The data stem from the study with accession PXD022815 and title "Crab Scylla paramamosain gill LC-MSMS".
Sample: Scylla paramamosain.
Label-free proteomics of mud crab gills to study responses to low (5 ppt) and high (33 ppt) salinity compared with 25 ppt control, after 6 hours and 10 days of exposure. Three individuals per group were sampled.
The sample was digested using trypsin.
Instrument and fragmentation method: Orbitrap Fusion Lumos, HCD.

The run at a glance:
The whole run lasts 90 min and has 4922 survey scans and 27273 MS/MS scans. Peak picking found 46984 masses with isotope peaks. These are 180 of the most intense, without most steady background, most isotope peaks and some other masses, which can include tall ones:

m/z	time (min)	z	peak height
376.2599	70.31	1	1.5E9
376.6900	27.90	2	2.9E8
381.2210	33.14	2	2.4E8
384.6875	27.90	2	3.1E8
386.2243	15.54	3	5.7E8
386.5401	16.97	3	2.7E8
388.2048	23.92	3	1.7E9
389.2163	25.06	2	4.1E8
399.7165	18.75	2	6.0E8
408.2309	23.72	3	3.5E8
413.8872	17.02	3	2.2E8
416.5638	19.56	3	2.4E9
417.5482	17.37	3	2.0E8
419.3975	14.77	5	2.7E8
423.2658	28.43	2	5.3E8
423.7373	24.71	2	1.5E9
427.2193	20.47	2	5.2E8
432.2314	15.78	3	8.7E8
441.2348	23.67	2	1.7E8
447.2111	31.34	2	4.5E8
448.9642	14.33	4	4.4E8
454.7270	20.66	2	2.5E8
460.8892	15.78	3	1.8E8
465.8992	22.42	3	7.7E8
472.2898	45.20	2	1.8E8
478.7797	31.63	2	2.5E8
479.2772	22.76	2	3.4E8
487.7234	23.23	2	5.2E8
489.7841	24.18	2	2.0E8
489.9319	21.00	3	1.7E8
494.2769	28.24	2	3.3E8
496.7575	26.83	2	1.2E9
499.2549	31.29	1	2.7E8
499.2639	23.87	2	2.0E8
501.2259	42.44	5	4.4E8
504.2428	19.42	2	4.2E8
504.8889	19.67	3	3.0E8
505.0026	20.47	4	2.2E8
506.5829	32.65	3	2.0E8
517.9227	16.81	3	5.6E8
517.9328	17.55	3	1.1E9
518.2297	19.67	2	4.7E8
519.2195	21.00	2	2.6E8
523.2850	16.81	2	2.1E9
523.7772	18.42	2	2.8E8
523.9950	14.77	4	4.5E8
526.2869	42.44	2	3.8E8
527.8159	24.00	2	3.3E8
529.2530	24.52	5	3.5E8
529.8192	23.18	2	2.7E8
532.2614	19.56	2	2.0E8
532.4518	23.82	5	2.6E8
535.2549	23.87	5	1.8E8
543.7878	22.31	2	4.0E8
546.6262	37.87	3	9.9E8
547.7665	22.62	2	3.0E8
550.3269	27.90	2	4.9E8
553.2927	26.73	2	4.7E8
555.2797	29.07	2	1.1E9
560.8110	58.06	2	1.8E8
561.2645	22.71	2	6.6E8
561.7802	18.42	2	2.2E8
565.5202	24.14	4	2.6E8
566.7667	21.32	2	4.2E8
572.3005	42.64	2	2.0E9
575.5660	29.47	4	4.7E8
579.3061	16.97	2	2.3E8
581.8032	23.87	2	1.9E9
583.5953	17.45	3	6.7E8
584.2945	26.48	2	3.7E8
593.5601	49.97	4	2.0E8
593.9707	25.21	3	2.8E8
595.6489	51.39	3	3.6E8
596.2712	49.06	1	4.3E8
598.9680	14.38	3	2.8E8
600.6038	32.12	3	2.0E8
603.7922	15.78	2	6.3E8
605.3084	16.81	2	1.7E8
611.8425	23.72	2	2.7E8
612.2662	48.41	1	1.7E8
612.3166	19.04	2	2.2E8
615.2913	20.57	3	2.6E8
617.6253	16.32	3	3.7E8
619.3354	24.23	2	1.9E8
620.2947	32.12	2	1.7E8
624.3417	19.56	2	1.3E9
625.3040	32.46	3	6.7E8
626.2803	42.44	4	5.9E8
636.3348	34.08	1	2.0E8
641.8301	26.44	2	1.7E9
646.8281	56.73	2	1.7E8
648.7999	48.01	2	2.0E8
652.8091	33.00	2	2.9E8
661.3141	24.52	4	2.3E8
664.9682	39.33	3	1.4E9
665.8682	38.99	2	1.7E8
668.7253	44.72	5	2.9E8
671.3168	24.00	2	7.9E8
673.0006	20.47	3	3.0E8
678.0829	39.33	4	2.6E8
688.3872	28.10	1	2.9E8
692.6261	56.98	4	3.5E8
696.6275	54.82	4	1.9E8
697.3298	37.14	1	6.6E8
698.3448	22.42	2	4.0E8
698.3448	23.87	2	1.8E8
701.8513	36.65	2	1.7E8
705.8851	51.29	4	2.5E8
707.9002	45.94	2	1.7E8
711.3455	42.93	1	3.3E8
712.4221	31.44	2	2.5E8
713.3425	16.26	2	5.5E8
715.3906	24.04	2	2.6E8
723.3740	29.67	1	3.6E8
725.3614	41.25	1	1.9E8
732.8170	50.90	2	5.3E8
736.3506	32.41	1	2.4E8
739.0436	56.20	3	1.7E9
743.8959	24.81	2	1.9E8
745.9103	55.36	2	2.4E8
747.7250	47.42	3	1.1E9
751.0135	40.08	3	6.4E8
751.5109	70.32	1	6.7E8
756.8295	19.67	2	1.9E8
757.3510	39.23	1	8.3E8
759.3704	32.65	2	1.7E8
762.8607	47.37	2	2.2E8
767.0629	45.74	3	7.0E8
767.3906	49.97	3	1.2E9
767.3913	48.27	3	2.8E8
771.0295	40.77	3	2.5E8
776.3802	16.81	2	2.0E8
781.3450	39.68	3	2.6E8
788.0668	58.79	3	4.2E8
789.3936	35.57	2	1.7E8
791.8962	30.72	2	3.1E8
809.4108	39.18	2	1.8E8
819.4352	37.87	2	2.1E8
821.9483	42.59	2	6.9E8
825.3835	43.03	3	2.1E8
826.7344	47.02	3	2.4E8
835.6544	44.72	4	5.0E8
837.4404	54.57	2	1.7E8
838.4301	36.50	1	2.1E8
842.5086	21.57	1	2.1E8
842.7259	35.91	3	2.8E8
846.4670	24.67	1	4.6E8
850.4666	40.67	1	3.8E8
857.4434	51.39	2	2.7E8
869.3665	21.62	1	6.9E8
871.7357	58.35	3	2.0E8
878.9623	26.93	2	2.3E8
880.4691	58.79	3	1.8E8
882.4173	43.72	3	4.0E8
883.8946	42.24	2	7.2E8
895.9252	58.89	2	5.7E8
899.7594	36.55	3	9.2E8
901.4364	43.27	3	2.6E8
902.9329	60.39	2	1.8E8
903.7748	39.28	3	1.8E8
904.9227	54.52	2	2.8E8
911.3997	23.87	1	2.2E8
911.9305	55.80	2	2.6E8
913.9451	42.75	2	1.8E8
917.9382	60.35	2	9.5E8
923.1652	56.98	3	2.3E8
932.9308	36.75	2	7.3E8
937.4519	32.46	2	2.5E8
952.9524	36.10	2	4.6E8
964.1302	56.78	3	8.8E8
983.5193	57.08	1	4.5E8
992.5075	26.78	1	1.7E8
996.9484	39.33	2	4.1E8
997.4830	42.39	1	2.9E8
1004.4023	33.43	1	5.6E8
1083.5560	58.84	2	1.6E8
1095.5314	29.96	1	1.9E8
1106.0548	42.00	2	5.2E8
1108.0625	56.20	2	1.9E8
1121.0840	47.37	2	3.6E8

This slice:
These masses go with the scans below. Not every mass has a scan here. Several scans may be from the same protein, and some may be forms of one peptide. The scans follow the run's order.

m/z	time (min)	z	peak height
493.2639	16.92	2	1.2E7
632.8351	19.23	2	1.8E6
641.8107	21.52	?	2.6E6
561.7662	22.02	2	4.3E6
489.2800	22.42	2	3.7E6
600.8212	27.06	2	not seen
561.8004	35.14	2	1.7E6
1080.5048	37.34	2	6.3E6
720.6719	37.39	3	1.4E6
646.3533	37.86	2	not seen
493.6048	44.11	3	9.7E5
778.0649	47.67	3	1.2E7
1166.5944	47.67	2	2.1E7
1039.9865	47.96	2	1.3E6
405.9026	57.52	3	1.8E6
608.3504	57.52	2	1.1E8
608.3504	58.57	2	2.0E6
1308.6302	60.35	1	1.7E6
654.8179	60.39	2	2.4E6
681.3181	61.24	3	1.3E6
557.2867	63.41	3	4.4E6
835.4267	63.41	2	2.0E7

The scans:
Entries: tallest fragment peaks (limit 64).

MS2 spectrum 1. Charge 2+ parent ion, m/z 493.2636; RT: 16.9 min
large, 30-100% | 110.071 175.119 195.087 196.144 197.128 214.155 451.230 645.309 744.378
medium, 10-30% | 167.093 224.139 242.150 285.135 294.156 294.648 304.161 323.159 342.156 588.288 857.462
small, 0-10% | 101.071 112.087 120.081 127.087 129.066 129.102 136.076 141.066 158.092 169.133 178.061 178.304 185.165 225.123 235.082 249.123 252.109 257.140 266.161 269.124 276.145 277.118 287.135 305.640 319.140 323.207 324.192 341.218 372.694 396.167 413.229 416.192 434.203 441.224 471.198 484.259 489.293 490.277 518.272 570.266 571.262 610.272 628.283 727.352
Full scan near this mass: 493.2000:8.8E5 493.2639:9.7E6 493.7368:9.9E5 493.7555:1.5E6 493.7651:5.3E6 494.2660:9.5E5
Top candidate: QLVGHFER
Posterior probability: 99%
Not ruled out: none
Explained peaks: 175.119 y1; 304.161 y2; 451.230 y3; 588.288 y4; 294.648 y4^2; 645.309 y5; 323.159 y5^2; 744.378 y6; 372.694 y6^2; 857.462 y7; 242.150 b2; 341.218 b3; 158.092 y1-NH3; 287.135 y2-NH3; 434.203 y3-NH3; 571.262 y4-NH3; 628.283 y5-NH3; 727.352 y6-NH3; 224.139 b2-H2O; 225.123 b2-NH3; 323.207 b3-H2O; 324.192 b3-NH3; 518.272 b5-NH3; 101.071 a1; 214.155 a2; 484.259 precursor-H2O^2; 167.093 internal-GH-CO; 195.087 internal-GH; 249.123 internal-FE-CO; 257.140 internal-HF-CO; 277.118 internal-FE; 285.135 internal-HF; 294.156 internal-VGH; 342.156 internal-GHF; 441.224 internal-VGHF; 471.198 internal-GHFE; 110.071 Imm-H; 112.087 Imm-R-NH3; 120.081 Imm-F

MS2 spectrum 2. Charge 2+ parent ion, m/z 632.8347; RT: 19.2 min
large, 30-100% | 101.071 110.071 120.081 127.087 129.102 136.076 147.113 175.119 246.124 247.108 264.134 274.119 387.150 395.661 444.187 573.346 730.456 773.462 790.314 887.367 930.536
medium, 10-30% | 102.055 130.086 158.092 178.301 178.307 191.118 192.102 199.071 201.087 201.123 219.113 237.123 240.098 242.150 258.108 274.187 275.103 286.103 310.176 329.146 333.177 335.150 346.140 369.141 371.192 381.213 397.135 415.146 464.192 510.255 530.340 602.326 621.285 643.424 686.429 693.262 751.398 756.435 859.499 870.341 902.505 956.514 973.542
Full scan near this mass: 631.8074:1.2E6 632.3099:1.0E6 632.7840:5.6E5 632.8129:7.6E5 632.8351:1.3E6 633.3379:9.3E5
Top candidate: QYAESIQK(+43.01)VR
Posterior probability: 85%
Not ruled out: none
Explained peaks: 175.119 y1; 274.187 y2; 573.346 y4; 686.429 y5; 773.462 y6; 902.505 y7; 973.542 y8; 158.092 y1-NH3; 756.435 y6-NH3; 956.514 y8-NH3; 274.119 b2-H2O; 275.103 b2-NH3; 346.140 b3-NH3; 101.071 a1; 264.134 a2; 102.055 Imm-E; 136.076 Imm-Y

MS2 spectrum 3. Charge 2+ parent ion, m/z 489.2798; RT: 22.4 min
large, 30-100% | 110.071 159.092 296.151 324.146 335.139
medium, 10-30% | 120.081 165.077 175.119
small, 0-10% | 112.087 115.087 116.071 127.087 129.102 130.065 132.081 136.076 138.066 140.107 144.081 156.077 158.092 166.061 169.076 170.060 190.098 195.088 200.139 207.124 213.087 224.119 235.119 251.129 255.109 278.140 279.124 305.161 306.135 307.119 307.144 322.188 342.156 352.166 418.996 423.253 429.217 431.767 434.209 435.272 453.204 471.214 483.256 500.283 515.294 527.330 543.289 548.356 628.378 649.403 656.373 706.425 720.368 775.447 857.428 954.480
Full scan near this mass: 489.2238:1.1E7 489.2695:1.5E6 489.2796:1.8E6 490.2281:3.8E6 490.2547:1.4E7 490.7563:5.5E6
Top candidate: DRGTLIFR
Posterior probability: 90%
Not ruled out: none
Explained peaks: 175.119 y1; 322.188 y2; 435.272 y3; 548.356 y4; 649.403 y5; 706.425 y6; 431.767 y7^2; 543.289 b5; 656.373 b6; 158.092 y1-NH3; 305.161 y2-NH3; 423.253 y7-NH3^2; 255.109 b2-NH3; 515.294 a5; 628.378 a6; 112.087 Imm-R-NH3; 120.081 Imm-F

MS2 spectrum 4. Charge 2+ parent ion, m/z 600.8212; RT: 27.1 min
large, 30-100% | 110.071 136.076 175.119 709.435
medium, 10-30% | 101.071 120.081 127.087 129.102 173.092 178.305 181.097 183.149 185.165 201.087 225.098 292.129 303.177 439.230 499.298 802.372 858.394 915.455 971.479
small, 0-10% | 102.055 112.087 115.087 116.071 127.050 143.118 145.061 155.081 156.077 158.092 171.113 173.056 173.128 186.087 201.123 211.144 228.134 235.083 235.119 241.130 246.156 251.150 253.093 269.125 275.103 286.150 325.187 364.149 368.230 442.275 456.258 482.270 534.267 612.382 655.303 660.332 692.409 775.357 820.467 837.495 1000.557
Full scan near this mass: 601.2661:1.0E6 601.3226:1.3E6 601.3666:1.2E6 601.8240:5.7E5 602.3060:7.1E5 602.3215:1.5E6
Top candidate: AEYQPLGGPIR
Posterior probability: 99%
Not ruled out: none
Explained peaks: 175.119 y1; 442.275 y4; 499.298 y5; 612.382 y6; 709.435 y7; 837.495 y8; 1000.557 y9; 201.087 b2; 364.149 b3; 158.092 y1-NH3; 368.230 y3-NH3; 482.270 y5-NH3; 692.409 y7-NH3; 820.467 y8-NH3; 173.092 a2; 127.087 internal-GP-CO; 143.118 internal-LG-CO; 155.081 internal-GP; 171.113 internal-LG; 183.149 internal-PL-CO; 211.144 internal-PL; 228.134 internal-LGG; 292.129 internal-YQ; 325.187 internal-PLGG; 101.071 Imm-Q; 102.055 Imm-E; 112.087 Imm-R-NH3; 136.076 Imm-Y

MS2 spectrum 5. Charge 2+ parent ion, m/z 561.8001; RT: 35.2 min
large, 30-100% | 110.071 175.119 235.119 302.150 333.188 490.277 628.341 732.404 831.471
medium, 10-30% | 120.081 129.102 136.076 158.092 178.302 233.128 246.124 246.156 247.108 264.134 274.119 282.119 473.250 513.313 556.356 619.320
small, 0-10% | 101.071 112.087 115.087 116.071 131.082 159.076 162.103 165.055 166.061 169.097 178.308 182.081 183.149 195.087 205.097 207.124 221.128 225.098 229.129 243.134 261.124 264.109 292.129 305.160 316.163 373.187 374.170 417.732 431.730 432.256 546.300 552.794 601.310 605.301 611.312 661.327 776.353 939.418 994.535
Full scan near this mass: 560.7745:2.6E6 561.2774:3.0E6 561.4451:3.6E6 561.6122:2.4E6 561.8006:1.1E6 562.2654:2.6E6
Top candidate: QYVLEPAFR
Posterior probability: 99%
Not ruled out: none
Explained peaks: 175.119 y1; 490.277 y4; 619.320 y5; 732.404 y6; 831.471 y7; 994.535 y8; 292.129 b2; 158.092 y1-NH3; 305.160 y2-NH3; 473.250 y4-NH3; 601.310 y5-H2O; 274.119 b2-H2O; 373.187 b3-H2O; 374.170 b3-NH3; 101.071 a1; 264.134 a2; 552.794 precursor-H2O^2; 316.163 internal-PAF; 112.087 Imm-R-NH3; 120.081 Imm-F; 136.076 Imm-Y

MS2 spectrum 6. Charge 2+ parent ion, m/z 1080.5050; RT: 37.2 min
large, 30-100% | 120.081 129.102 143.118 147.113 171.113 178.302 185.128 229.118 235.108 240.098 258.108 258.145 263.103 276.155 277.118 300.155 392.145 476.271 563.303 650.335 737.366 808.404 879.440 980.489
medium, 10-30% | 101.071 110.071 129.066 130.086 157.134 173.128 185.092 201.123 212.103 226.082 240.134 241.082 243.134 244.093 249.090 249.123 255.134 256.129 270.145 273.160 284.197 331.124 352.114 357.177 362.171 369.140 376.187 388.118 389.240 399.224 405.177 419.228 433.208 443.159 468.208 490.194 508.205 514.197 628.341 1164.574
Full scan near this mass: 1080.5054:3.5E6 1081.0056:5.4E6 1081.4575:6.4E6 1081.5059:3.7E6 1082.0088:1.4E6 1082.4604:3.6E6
Top candidate: VALDFEQEM(+15.99)TTAASSSSLEK
Posterior probability: 99%
Not ruled out: none
Explained peaks: 147.113 y1; 276.155 y2; 389.240 y3; 476.271 y4; 563.303 y5; 650.335 y6; 737.366 y7; 808.404 y8; 879.440 y9; 980.489 y10; 171.113 b2; 284.197 b3; 399.224 b4; 129.102 y1-H2O; 130.086 y1-NH3; 258.145 y2-H2O; 1164.574 y12-CH4SO; 143.118 a2; 157.134 internal-AL-CO; 173.128 internal-SL-CO; 185.128 internal-AL; 201.123 internal-SL; 229.118 internal-LD; 235.108 internal-DF-CO; 240.098 internal-EQ-H2O; 243.134 internal-LE; 249.090 internal-M(+15.99)T; 249.123 internal-FE-CO; 258.108 internal-EQ; 263.103 internal-DF; 277.118 internal-FE; 300.155 internal-ALD; 376.187 internal-LDF; 392.145 internal-DFE; 405.177 internal-FEQ; 101.071 Imm-Q; 120.081 Imm-F

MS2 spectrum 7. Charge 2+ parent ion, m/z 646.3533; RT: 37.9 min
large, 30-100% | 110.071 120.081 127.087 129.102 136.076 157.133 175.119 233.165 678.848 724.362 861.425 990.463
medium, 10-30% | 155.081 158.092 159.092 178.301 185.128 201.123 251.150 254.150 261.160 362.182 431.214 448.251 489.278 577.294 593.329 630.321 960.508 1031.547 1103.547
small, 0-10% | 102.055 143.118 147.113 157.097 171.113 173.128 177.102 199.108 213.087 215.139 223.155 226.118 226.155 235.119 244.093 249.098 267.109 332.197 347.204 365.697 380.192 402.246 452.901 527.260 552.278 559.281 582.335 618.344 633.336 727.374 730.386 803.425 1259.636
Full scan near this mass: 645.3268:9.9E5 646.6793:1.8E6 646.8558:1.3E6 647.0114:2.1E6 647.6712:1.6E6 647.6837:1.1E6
Top candidate: FLAVGLSDNTVR
Posterior probability: 90%
Not ruled out: none
Explained peaks: 175.119 y1; 489.278 y4; 960.508 y9; 1031.547 y10; 261.160 b2; 332.197 b3; 803.425 b8; 158.092 y1-NH3; 233.165 a2; 120.081 Imm-F

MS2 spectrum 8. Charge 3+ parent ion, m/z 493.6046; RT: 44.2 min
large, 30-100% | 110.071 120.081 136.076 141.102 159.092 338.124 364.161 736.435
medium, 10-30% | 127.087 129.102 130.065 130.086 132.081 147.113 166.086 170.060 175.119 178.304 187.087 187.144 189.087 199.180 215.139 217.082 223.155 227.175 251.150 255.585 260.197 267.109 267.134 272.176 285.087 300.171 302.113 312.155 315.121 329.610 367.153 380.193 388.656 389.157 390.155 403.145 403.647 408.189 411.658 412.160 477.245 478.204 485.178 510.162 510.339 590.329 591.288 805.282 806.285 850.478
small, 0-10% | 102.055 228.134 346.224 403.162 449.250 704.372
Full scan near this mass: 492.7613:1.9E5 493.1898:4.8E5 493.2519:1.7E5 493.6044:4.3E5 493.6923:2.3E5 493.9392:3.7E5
Top candidate: IWDTINPEHILK
Posterior probability: 99%
Not ruled out: none
Explained peaks: 147.113 y1; 260.197 y2; 187.144 y3^2; 510.339 y4; 736.435 y6; 850.478 y7; 300.171 b2; 129.102 y1-H2O; 130.086 y1-NH3; 272.176 a2; 364.161 internal-PEH; 380.193 internal-EHI; 403.162 internal-WDT; 477.245 internal-PEHI; 478.204 internal-NPEH; 590.329 internal-PEHIL; 102.055 Imm-E; 110.071 Imm-H; 159.092 Imm-W

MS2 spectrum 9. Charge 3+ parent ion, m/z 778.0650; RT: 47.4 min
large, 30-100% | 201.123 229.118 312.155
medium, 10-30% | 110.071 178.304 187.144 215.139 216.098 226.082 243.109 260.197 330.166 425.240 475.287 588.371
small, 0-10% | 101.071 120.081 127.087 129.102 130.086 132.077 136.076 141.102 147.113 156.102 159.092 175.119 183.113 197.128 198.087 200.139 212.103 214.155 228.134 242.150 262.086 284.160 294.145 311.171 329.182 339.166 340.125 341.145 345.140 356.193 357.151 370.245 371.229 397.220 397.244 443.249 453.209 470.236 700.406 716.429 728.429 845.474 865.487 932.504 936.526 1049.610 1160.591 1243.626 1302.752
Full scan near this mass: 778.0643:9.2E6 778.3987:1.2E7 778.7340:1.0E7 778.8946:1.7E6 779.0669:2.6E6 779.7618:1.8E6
Top candidate: DITIINQNIM(+15.99)NNSEQISQIK
Posterior probability: 99%
Not ruled out: none
Explained peaks: 147.113 y1; 260.197 y2; 475.287 y4; 588.371 y5; 716.429 y6; 845.474 y7; 932.504 y8; 1160.591 y10; 229.118 b2; 330.166 b3; 443.249 b4; 129.102 y1-H2O; 130.086 y1-NH3; 370.245 y3-H2O; 371.229 y3-NH3; 1243.626 y11-CH4SO; 312.155 b3-H2O; 425.240 b4-H2O; 201.123 a2; 187.144 internal-IT-CO; 197.128 internal-IT-H2O; 198.087 internal-SQ-H2O; 200.139 internal-IN-CO; 214.155 internal-QI-CO; 215.139 internal-IT; 216.098 internal-SQ; 228.134 internal-IN; 242.150 internal-QI; 243.109 internal-NQ; 262.086 internal-M(+15.99)N; 311.171 internal-QIS-H2O; 329.182 internal-QIS; 345.140 internal-SEQ; 356.193 internal-INQ; 357.151 internal-NQN; 470.236 internal-INQN; 101.071 Imm-Q

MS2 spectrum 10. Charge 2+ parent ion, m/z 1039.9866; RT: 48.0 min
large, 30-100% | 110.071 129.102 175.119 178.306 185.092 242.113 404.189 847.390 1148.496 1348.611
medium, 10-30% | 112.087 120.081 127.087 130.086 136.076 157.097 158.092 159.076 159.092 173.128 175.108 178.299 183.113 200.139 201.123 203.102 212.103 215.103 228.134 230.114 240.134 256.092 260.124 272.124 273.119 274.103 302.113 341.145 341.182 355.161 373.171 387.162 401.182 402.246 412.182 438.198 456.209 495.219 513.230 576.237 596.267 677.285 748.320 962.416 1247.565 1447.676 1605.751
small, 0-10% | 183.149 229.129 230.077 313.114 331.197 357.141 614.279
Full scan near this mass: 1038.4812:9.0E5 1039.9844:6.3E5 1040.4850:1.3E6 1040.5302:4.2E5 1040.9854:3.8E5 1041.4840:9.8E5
Top candidate: TTGVDGTVTVWDVATGDNDR
Posterior probability: 99%
Not ruled out: none
Explained peaks: 175.119 y1; 404.189 y3; 576.237 y5; 677.285 y6; 748.320 y7; 847.390 y8; 962.416 y9; 1148.496 y10; 1247.565 y11; 1348.611 y12; 1447.676 y13; 1605.751 y15; 203.102 b2; 260.124 b3; 158.092 y1-NH3; 273.119 y2-NH3; 387.162 y3-NH3; 185.092 b2-H2O; 242.113 b3-H2O; 341.182 b4-H2O; 456.209 b5-H2O; 513.230 b6-H2O; 614.279 b7-H2O; 175.108 a2; 129.102 internal-GV-CO; 157.097 internal-GV; 159.076 internal-TG; 173.128 internal-TV-CO; 183.113 internal-TV-H2O; 201.123 internal-TV; 212.103 internal-ATG-H2O; 215.103 internal-VD; 230.077 internal-DN; 230.114 internal-ATG; 256.092 internal-DGT-H2O; 272.124 internal-GVD; 274.103 internal-DGT; 302.113 internal-WD; 373.171 internal-TGVD; 401.182 internal-VWD; 112.087 Imm-R-NH3; 159.092 Imm-W

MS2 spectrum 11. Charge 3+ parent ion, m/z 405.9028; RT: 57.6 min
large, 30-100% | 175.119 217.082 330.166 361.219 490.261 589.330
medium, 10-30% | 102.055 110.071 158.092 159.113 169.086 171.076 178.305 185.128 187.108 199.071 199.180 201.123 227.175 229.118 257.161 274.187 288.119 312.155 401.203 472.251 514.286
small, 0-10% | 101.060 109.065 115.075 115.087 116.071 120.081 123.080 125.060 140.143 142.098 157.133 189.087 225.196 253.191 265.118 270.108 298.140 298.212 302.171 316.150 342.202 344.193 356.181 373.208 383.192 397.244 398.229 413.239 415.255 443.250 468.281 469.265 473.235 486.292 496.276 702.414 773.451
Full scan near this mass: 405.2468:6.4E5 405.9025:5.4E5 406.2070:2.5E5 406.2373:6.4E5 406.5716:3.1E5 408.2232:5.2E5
Top candidate: TDLIALVESVR
Posterior probability: 99%
Not ruled out: none
Explained peaks: 175.119 y1; 274.187 y2; 361.219 y3; 490.261 y4; 589.330 y5; 702.414 y6; 773.451 y7; 217.082 b2; 330.166 b3; 443.250 b4; 514.286 b5; 158.092 y1-NH3; 257.161 y2-NH3; 344.193 y3-NH3; 472.251 y4-H2O; 473.235 y4-NH3; 199.071 b2-H2O; 312.155 b3-H2O; 496.276 b5-H2O; 189.087 a2; 302.171 a3; 415.255 a4; 486.292 a5; 157.133 internal-IA-CO; 159.113 internal-SV-CO; 185.128 internal-IA; 187.108 internal-SV; 199.180 internal-LI-CO; 201.123 internal-DL-CO; 227.175 internal-LI; 229.118 internal-DL; 298.140 internal-VES-H2O; 298.212 internal-LIA; 316.150 internal-VES; 342.202 internal-DLI; 413.239 internal-DLIA; 102.055 Imm-E

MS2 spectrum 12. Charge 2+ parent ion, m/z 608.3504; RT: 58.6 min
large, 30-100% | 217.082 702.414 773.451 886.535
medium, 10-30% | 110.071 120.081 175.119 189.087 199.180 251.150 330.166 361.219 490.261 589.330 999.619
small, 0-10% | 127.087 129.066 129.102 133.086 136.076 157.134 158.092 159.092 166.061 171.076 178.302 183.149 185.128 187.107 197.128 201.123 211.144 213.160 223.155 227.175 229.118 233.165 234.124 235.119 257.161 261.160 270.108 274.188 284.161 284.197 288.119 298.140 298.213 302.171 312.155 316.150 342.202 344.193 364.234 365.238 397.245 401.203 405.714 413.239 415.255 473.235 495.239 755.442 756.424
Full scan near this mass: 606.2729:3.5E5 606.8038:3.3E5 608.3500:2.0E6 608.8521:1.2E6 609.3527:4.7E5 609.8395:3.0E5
The same neutral mass as scan 11, at another charge. Recurring here: scan 11's b3, y1, y2, y3, y4, y5, y6 and y7.
Top candidate: TDLIALVESVR
Posterior probability: 99%
Not ruled out: none
Explained peaks: 175.119 y1; 274.188 y2; 361.219 y3; 490.261 y4; 589.330 y5; 702.414 y6; 773.451 y7; 886.535 y8; 999.619 y9; 217.082 b2; 330.166 b3; 158.092 y1-NH3; 257.161 y2-NH3; 344.193 y3-NH3; 473.235 y4-NH3; 755.442 y7-H2O; 756.424 y7-NH3; 312.155 b3-H2O; 189.087 a2; 302.171 a3; 157.134 internal-IA-CO; 185.128 internal-IA; 187.107 internal-SV; 199.180 internal-LI-CO; 201.123 internal-DL-CO; 213.160 internal-LV; 227.175 internal-LI; 229.118 internal-DL; 284.197 internal-ALV; 298.140 internal-VES-H2O; 298.213 internal-LIA; 316.150 internal-VES; 342.202 internal-DLI; 413.239 internal-DLIA

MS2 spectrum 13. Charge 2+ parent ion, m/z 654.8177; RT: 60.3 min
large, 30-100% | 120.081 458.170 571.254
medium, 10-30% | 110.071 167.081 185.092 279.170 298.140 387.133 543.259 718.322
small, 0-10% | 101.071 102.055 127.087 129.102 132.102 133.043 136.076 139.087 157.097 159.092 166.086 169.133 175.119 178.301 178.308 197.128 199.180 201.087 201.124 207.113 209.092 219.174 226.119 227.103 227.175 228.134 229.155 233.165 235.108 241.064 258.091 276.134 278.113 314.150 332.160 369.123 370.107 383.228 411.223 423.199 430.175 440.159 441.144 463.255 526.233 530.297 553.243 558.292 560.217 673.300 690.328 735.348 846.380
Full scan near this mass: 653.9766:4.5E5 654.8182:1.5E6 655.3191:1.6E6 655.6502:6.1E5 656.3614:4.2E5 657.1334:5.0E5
Top candidate: C(+57.02)PEALFQPSFL
Posterior probability: 99%
Not ruled out: none
Explained peaks: 132.102 y1; 279.170 y2; 463.255 y4; 258.091 b2; 387.133 b3; 458.170 b4; 571.254 b5; 718.322 b6; 846.380 b7; 369.123 b3-H2O; 440.159 b4-H2O; 553.243 b5-H2O; 133.043 a1; 430.175 a4; 543.259 a5; 690.328 a6; 157.097 internal-PS-CO; 167.081 internal-PS-H2O; 185.092 internal-PS; 201.087 internal-EA; 207.113 internal-SF-CO; 209.092 internal-PE-H2O; 226.119 internal-QP; 227.103 internal-PE; 235.108 internal-SF; 276.134 internal-FQ; 298.140 internal-PEA; 314.150 internal-PSF-H2O; 332.160 internal-PSF; 411.223 internal-PEAL; 558.292 internal-PEALF; 101.071 Imm-Q; 102.055 Imm-E; 120.081 Imm-F

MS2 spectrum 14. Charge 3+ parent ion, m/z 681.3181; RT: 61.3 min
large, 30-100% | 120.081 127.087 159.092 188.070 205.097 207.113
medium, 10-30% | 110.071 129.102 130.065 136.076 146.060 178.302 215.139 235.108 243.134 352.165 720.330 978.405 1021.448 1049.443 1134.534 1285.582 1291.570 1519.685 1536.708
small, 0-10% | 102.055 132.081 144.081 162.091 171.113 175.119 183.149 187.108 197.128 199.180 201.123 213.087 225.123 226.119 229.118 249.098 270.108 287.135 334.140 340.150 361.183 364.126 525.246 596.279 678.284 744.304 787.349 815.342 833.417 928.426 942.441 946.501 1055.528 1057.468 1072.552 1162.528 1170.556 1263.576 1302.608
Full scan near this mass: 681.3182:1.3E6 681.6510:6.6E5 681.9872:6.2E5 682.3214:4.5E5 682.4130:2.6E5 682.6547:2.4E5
Top candidate: unknown

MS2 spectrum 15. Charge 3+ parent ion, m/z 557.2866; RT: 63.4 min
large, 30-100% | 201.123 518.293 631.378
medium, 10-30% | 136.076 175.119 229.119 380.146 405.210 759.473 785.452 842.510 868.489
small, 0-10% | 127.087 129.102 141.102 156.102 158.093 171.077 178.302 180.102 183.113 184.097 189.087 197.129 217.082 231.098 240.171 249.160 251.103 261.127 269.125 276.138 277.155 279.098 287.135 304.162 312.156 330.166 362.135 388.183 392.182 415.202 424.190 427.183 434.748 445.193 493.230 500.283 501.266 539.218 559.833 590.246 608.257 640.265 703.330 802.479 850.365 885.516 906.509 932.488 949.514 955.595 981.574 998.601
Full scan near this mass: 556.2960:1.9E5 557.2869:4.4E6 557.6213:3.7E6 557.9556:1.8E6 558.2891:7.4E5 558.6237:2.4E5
Top candidate: DLTDYLM(+15.99)K(+43.01)ILTER
Posterior probability: 90%
Not ruled out: none
Explained peaks: 175.119 y1; 304.162 y2; 405.210 y3; 518.293 y4; 631.378 y5; 802.479 y6; 949.514 y7; 229.119 b2; 330.166 b3; 445.193 b4; 608.257 b5; 158.093 y1-NH3; 287.135 y2-NH3; 388.183 y3-NH3; 500.283 y4-H2O; 501.266 y4-NH3; 785.452 y6-NH3; 885.516 y7-CH4SO; 932.488 y7-NH3; 998.601 y8-CH4SO; 312.156 b3-H2O; 427.183 b4-H2O; 590.246 b5-H2O; 703.330 b6-H2O; 850.365 b7-H2O; 201.123 a2; 189.087 internal-TD-CO; 217.082 internal-TD; 231.098 internal-TE; 249.160 internal-YL-CO; 251.103 internal-DY-CO; 261.127 internal-LM(+15.99); 277.155 internal-YL; 279.098 internal-DY; 362.135 internal-TDY-H2O; 380.146 internal-TDY; 392.182 internal-DYL; 424.190 internal-YLM(+15.99); 493.230 internal-LTDY; 539.218 internal-DYLM(+15.99); 136.076 Imm-Y

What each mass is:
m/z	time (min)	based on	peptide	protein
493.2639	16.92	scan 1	QLVGHFER	Uncharacterized protein (D2DT20)
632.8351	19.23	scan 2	QYAESIQK(+43.01)VR	Vinculin (A0AAW0TDW0)
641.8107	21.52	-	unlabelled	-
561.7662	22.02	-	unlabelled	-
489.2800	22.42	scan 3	DRGTLIFR	formyltetrahydrofolate dehydrogenase (A0AAW0THQ8)
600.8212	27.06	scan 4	AEYQPLGGPIR	Actin-interacting protein 1 (A0AAW0UJS5)
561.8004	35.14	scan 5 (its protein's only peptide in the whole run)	QYVLEPAFR	Elongation factor 1-gamma (A0AAW0UEW4) (rests on one peptide)
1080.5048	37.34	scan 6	VALDFEQEM(+15.99)TTAASSSSLEK	Actin (A0AAW0UNA2)
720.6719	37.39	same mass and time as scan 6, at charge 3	VALDFEQEM(+15.99)TTAASSSSLEK	Actin (A0AAW0UNA2)
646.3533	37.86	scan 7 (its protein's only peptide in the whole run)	FLAVGLSDNTVR	Splicing factor 3B subunit 3 (A0AAW0TDQ3) (rests on one peptide)
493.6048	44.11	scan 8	IWDTINPEHILK	Actin-interacting protein 1 (A0AAW0UJS5)
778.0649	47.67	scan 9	DITIINQNIM(+15.99)NNSEQISQIK	Uncharacterized protein (D2DT20)
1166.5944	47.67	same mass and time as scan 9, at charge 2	DITIINQNIM(+15.99)NNSEQISQIK	Uncharacterized protein (D2DT20)
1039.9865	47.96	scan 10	TTGVDGTVTVWDVATGDNDR	Actin-interacting protein 1 (A0AAW0UJS5)
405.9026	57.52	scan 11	TDLIALVESVR	Uncharacterized protein (D2DT20)
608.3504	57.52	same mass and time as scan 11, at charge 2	TDLIALVESVR	Uncharacterized protein (D2DT20)
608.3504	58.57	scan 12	TDLIALVESVR	Uncharacterized protein (D2DT20)
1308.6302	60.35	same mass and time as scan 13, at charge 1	C(+57.02)PEALFQPSFL	Actin (A0AAW0UNA2)
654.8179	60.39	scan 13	C(+57.02)PEALFQPSFL	Actin (A0AAW0UNA2)
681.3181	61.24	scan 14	unlabelled	-
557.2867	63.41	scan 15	DLTDYLM(+15.99)K(+43.01)ILTER	Actin (A0AAW0UNA2)
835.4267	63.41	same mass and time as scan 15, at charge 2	DLTDYLM(+15.99)K(+43.01)ILTER	Actin (A0AAW0UNA2)

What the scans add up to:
- Scans 1, 9, 11 and 12: 3 peptides of Uncharacterized protein (D2DT20). These scans cover residues 101-108 and 113-143 of its 147 residues.
- Scans 4, 8 and 10: 3 peptides of Actin-interacting protein 1 (O3P69_003240, A0AAW0UJS5). These scans cover residues 84-106 and 337-356 of its 601 residues.
- Scans 6, 13 and 15: 3 peptides of Actin (O3P69_001033, A0AAW0UNA2). These scans cover residues 185-197, 220-239 and 258-268 of its 376 residues.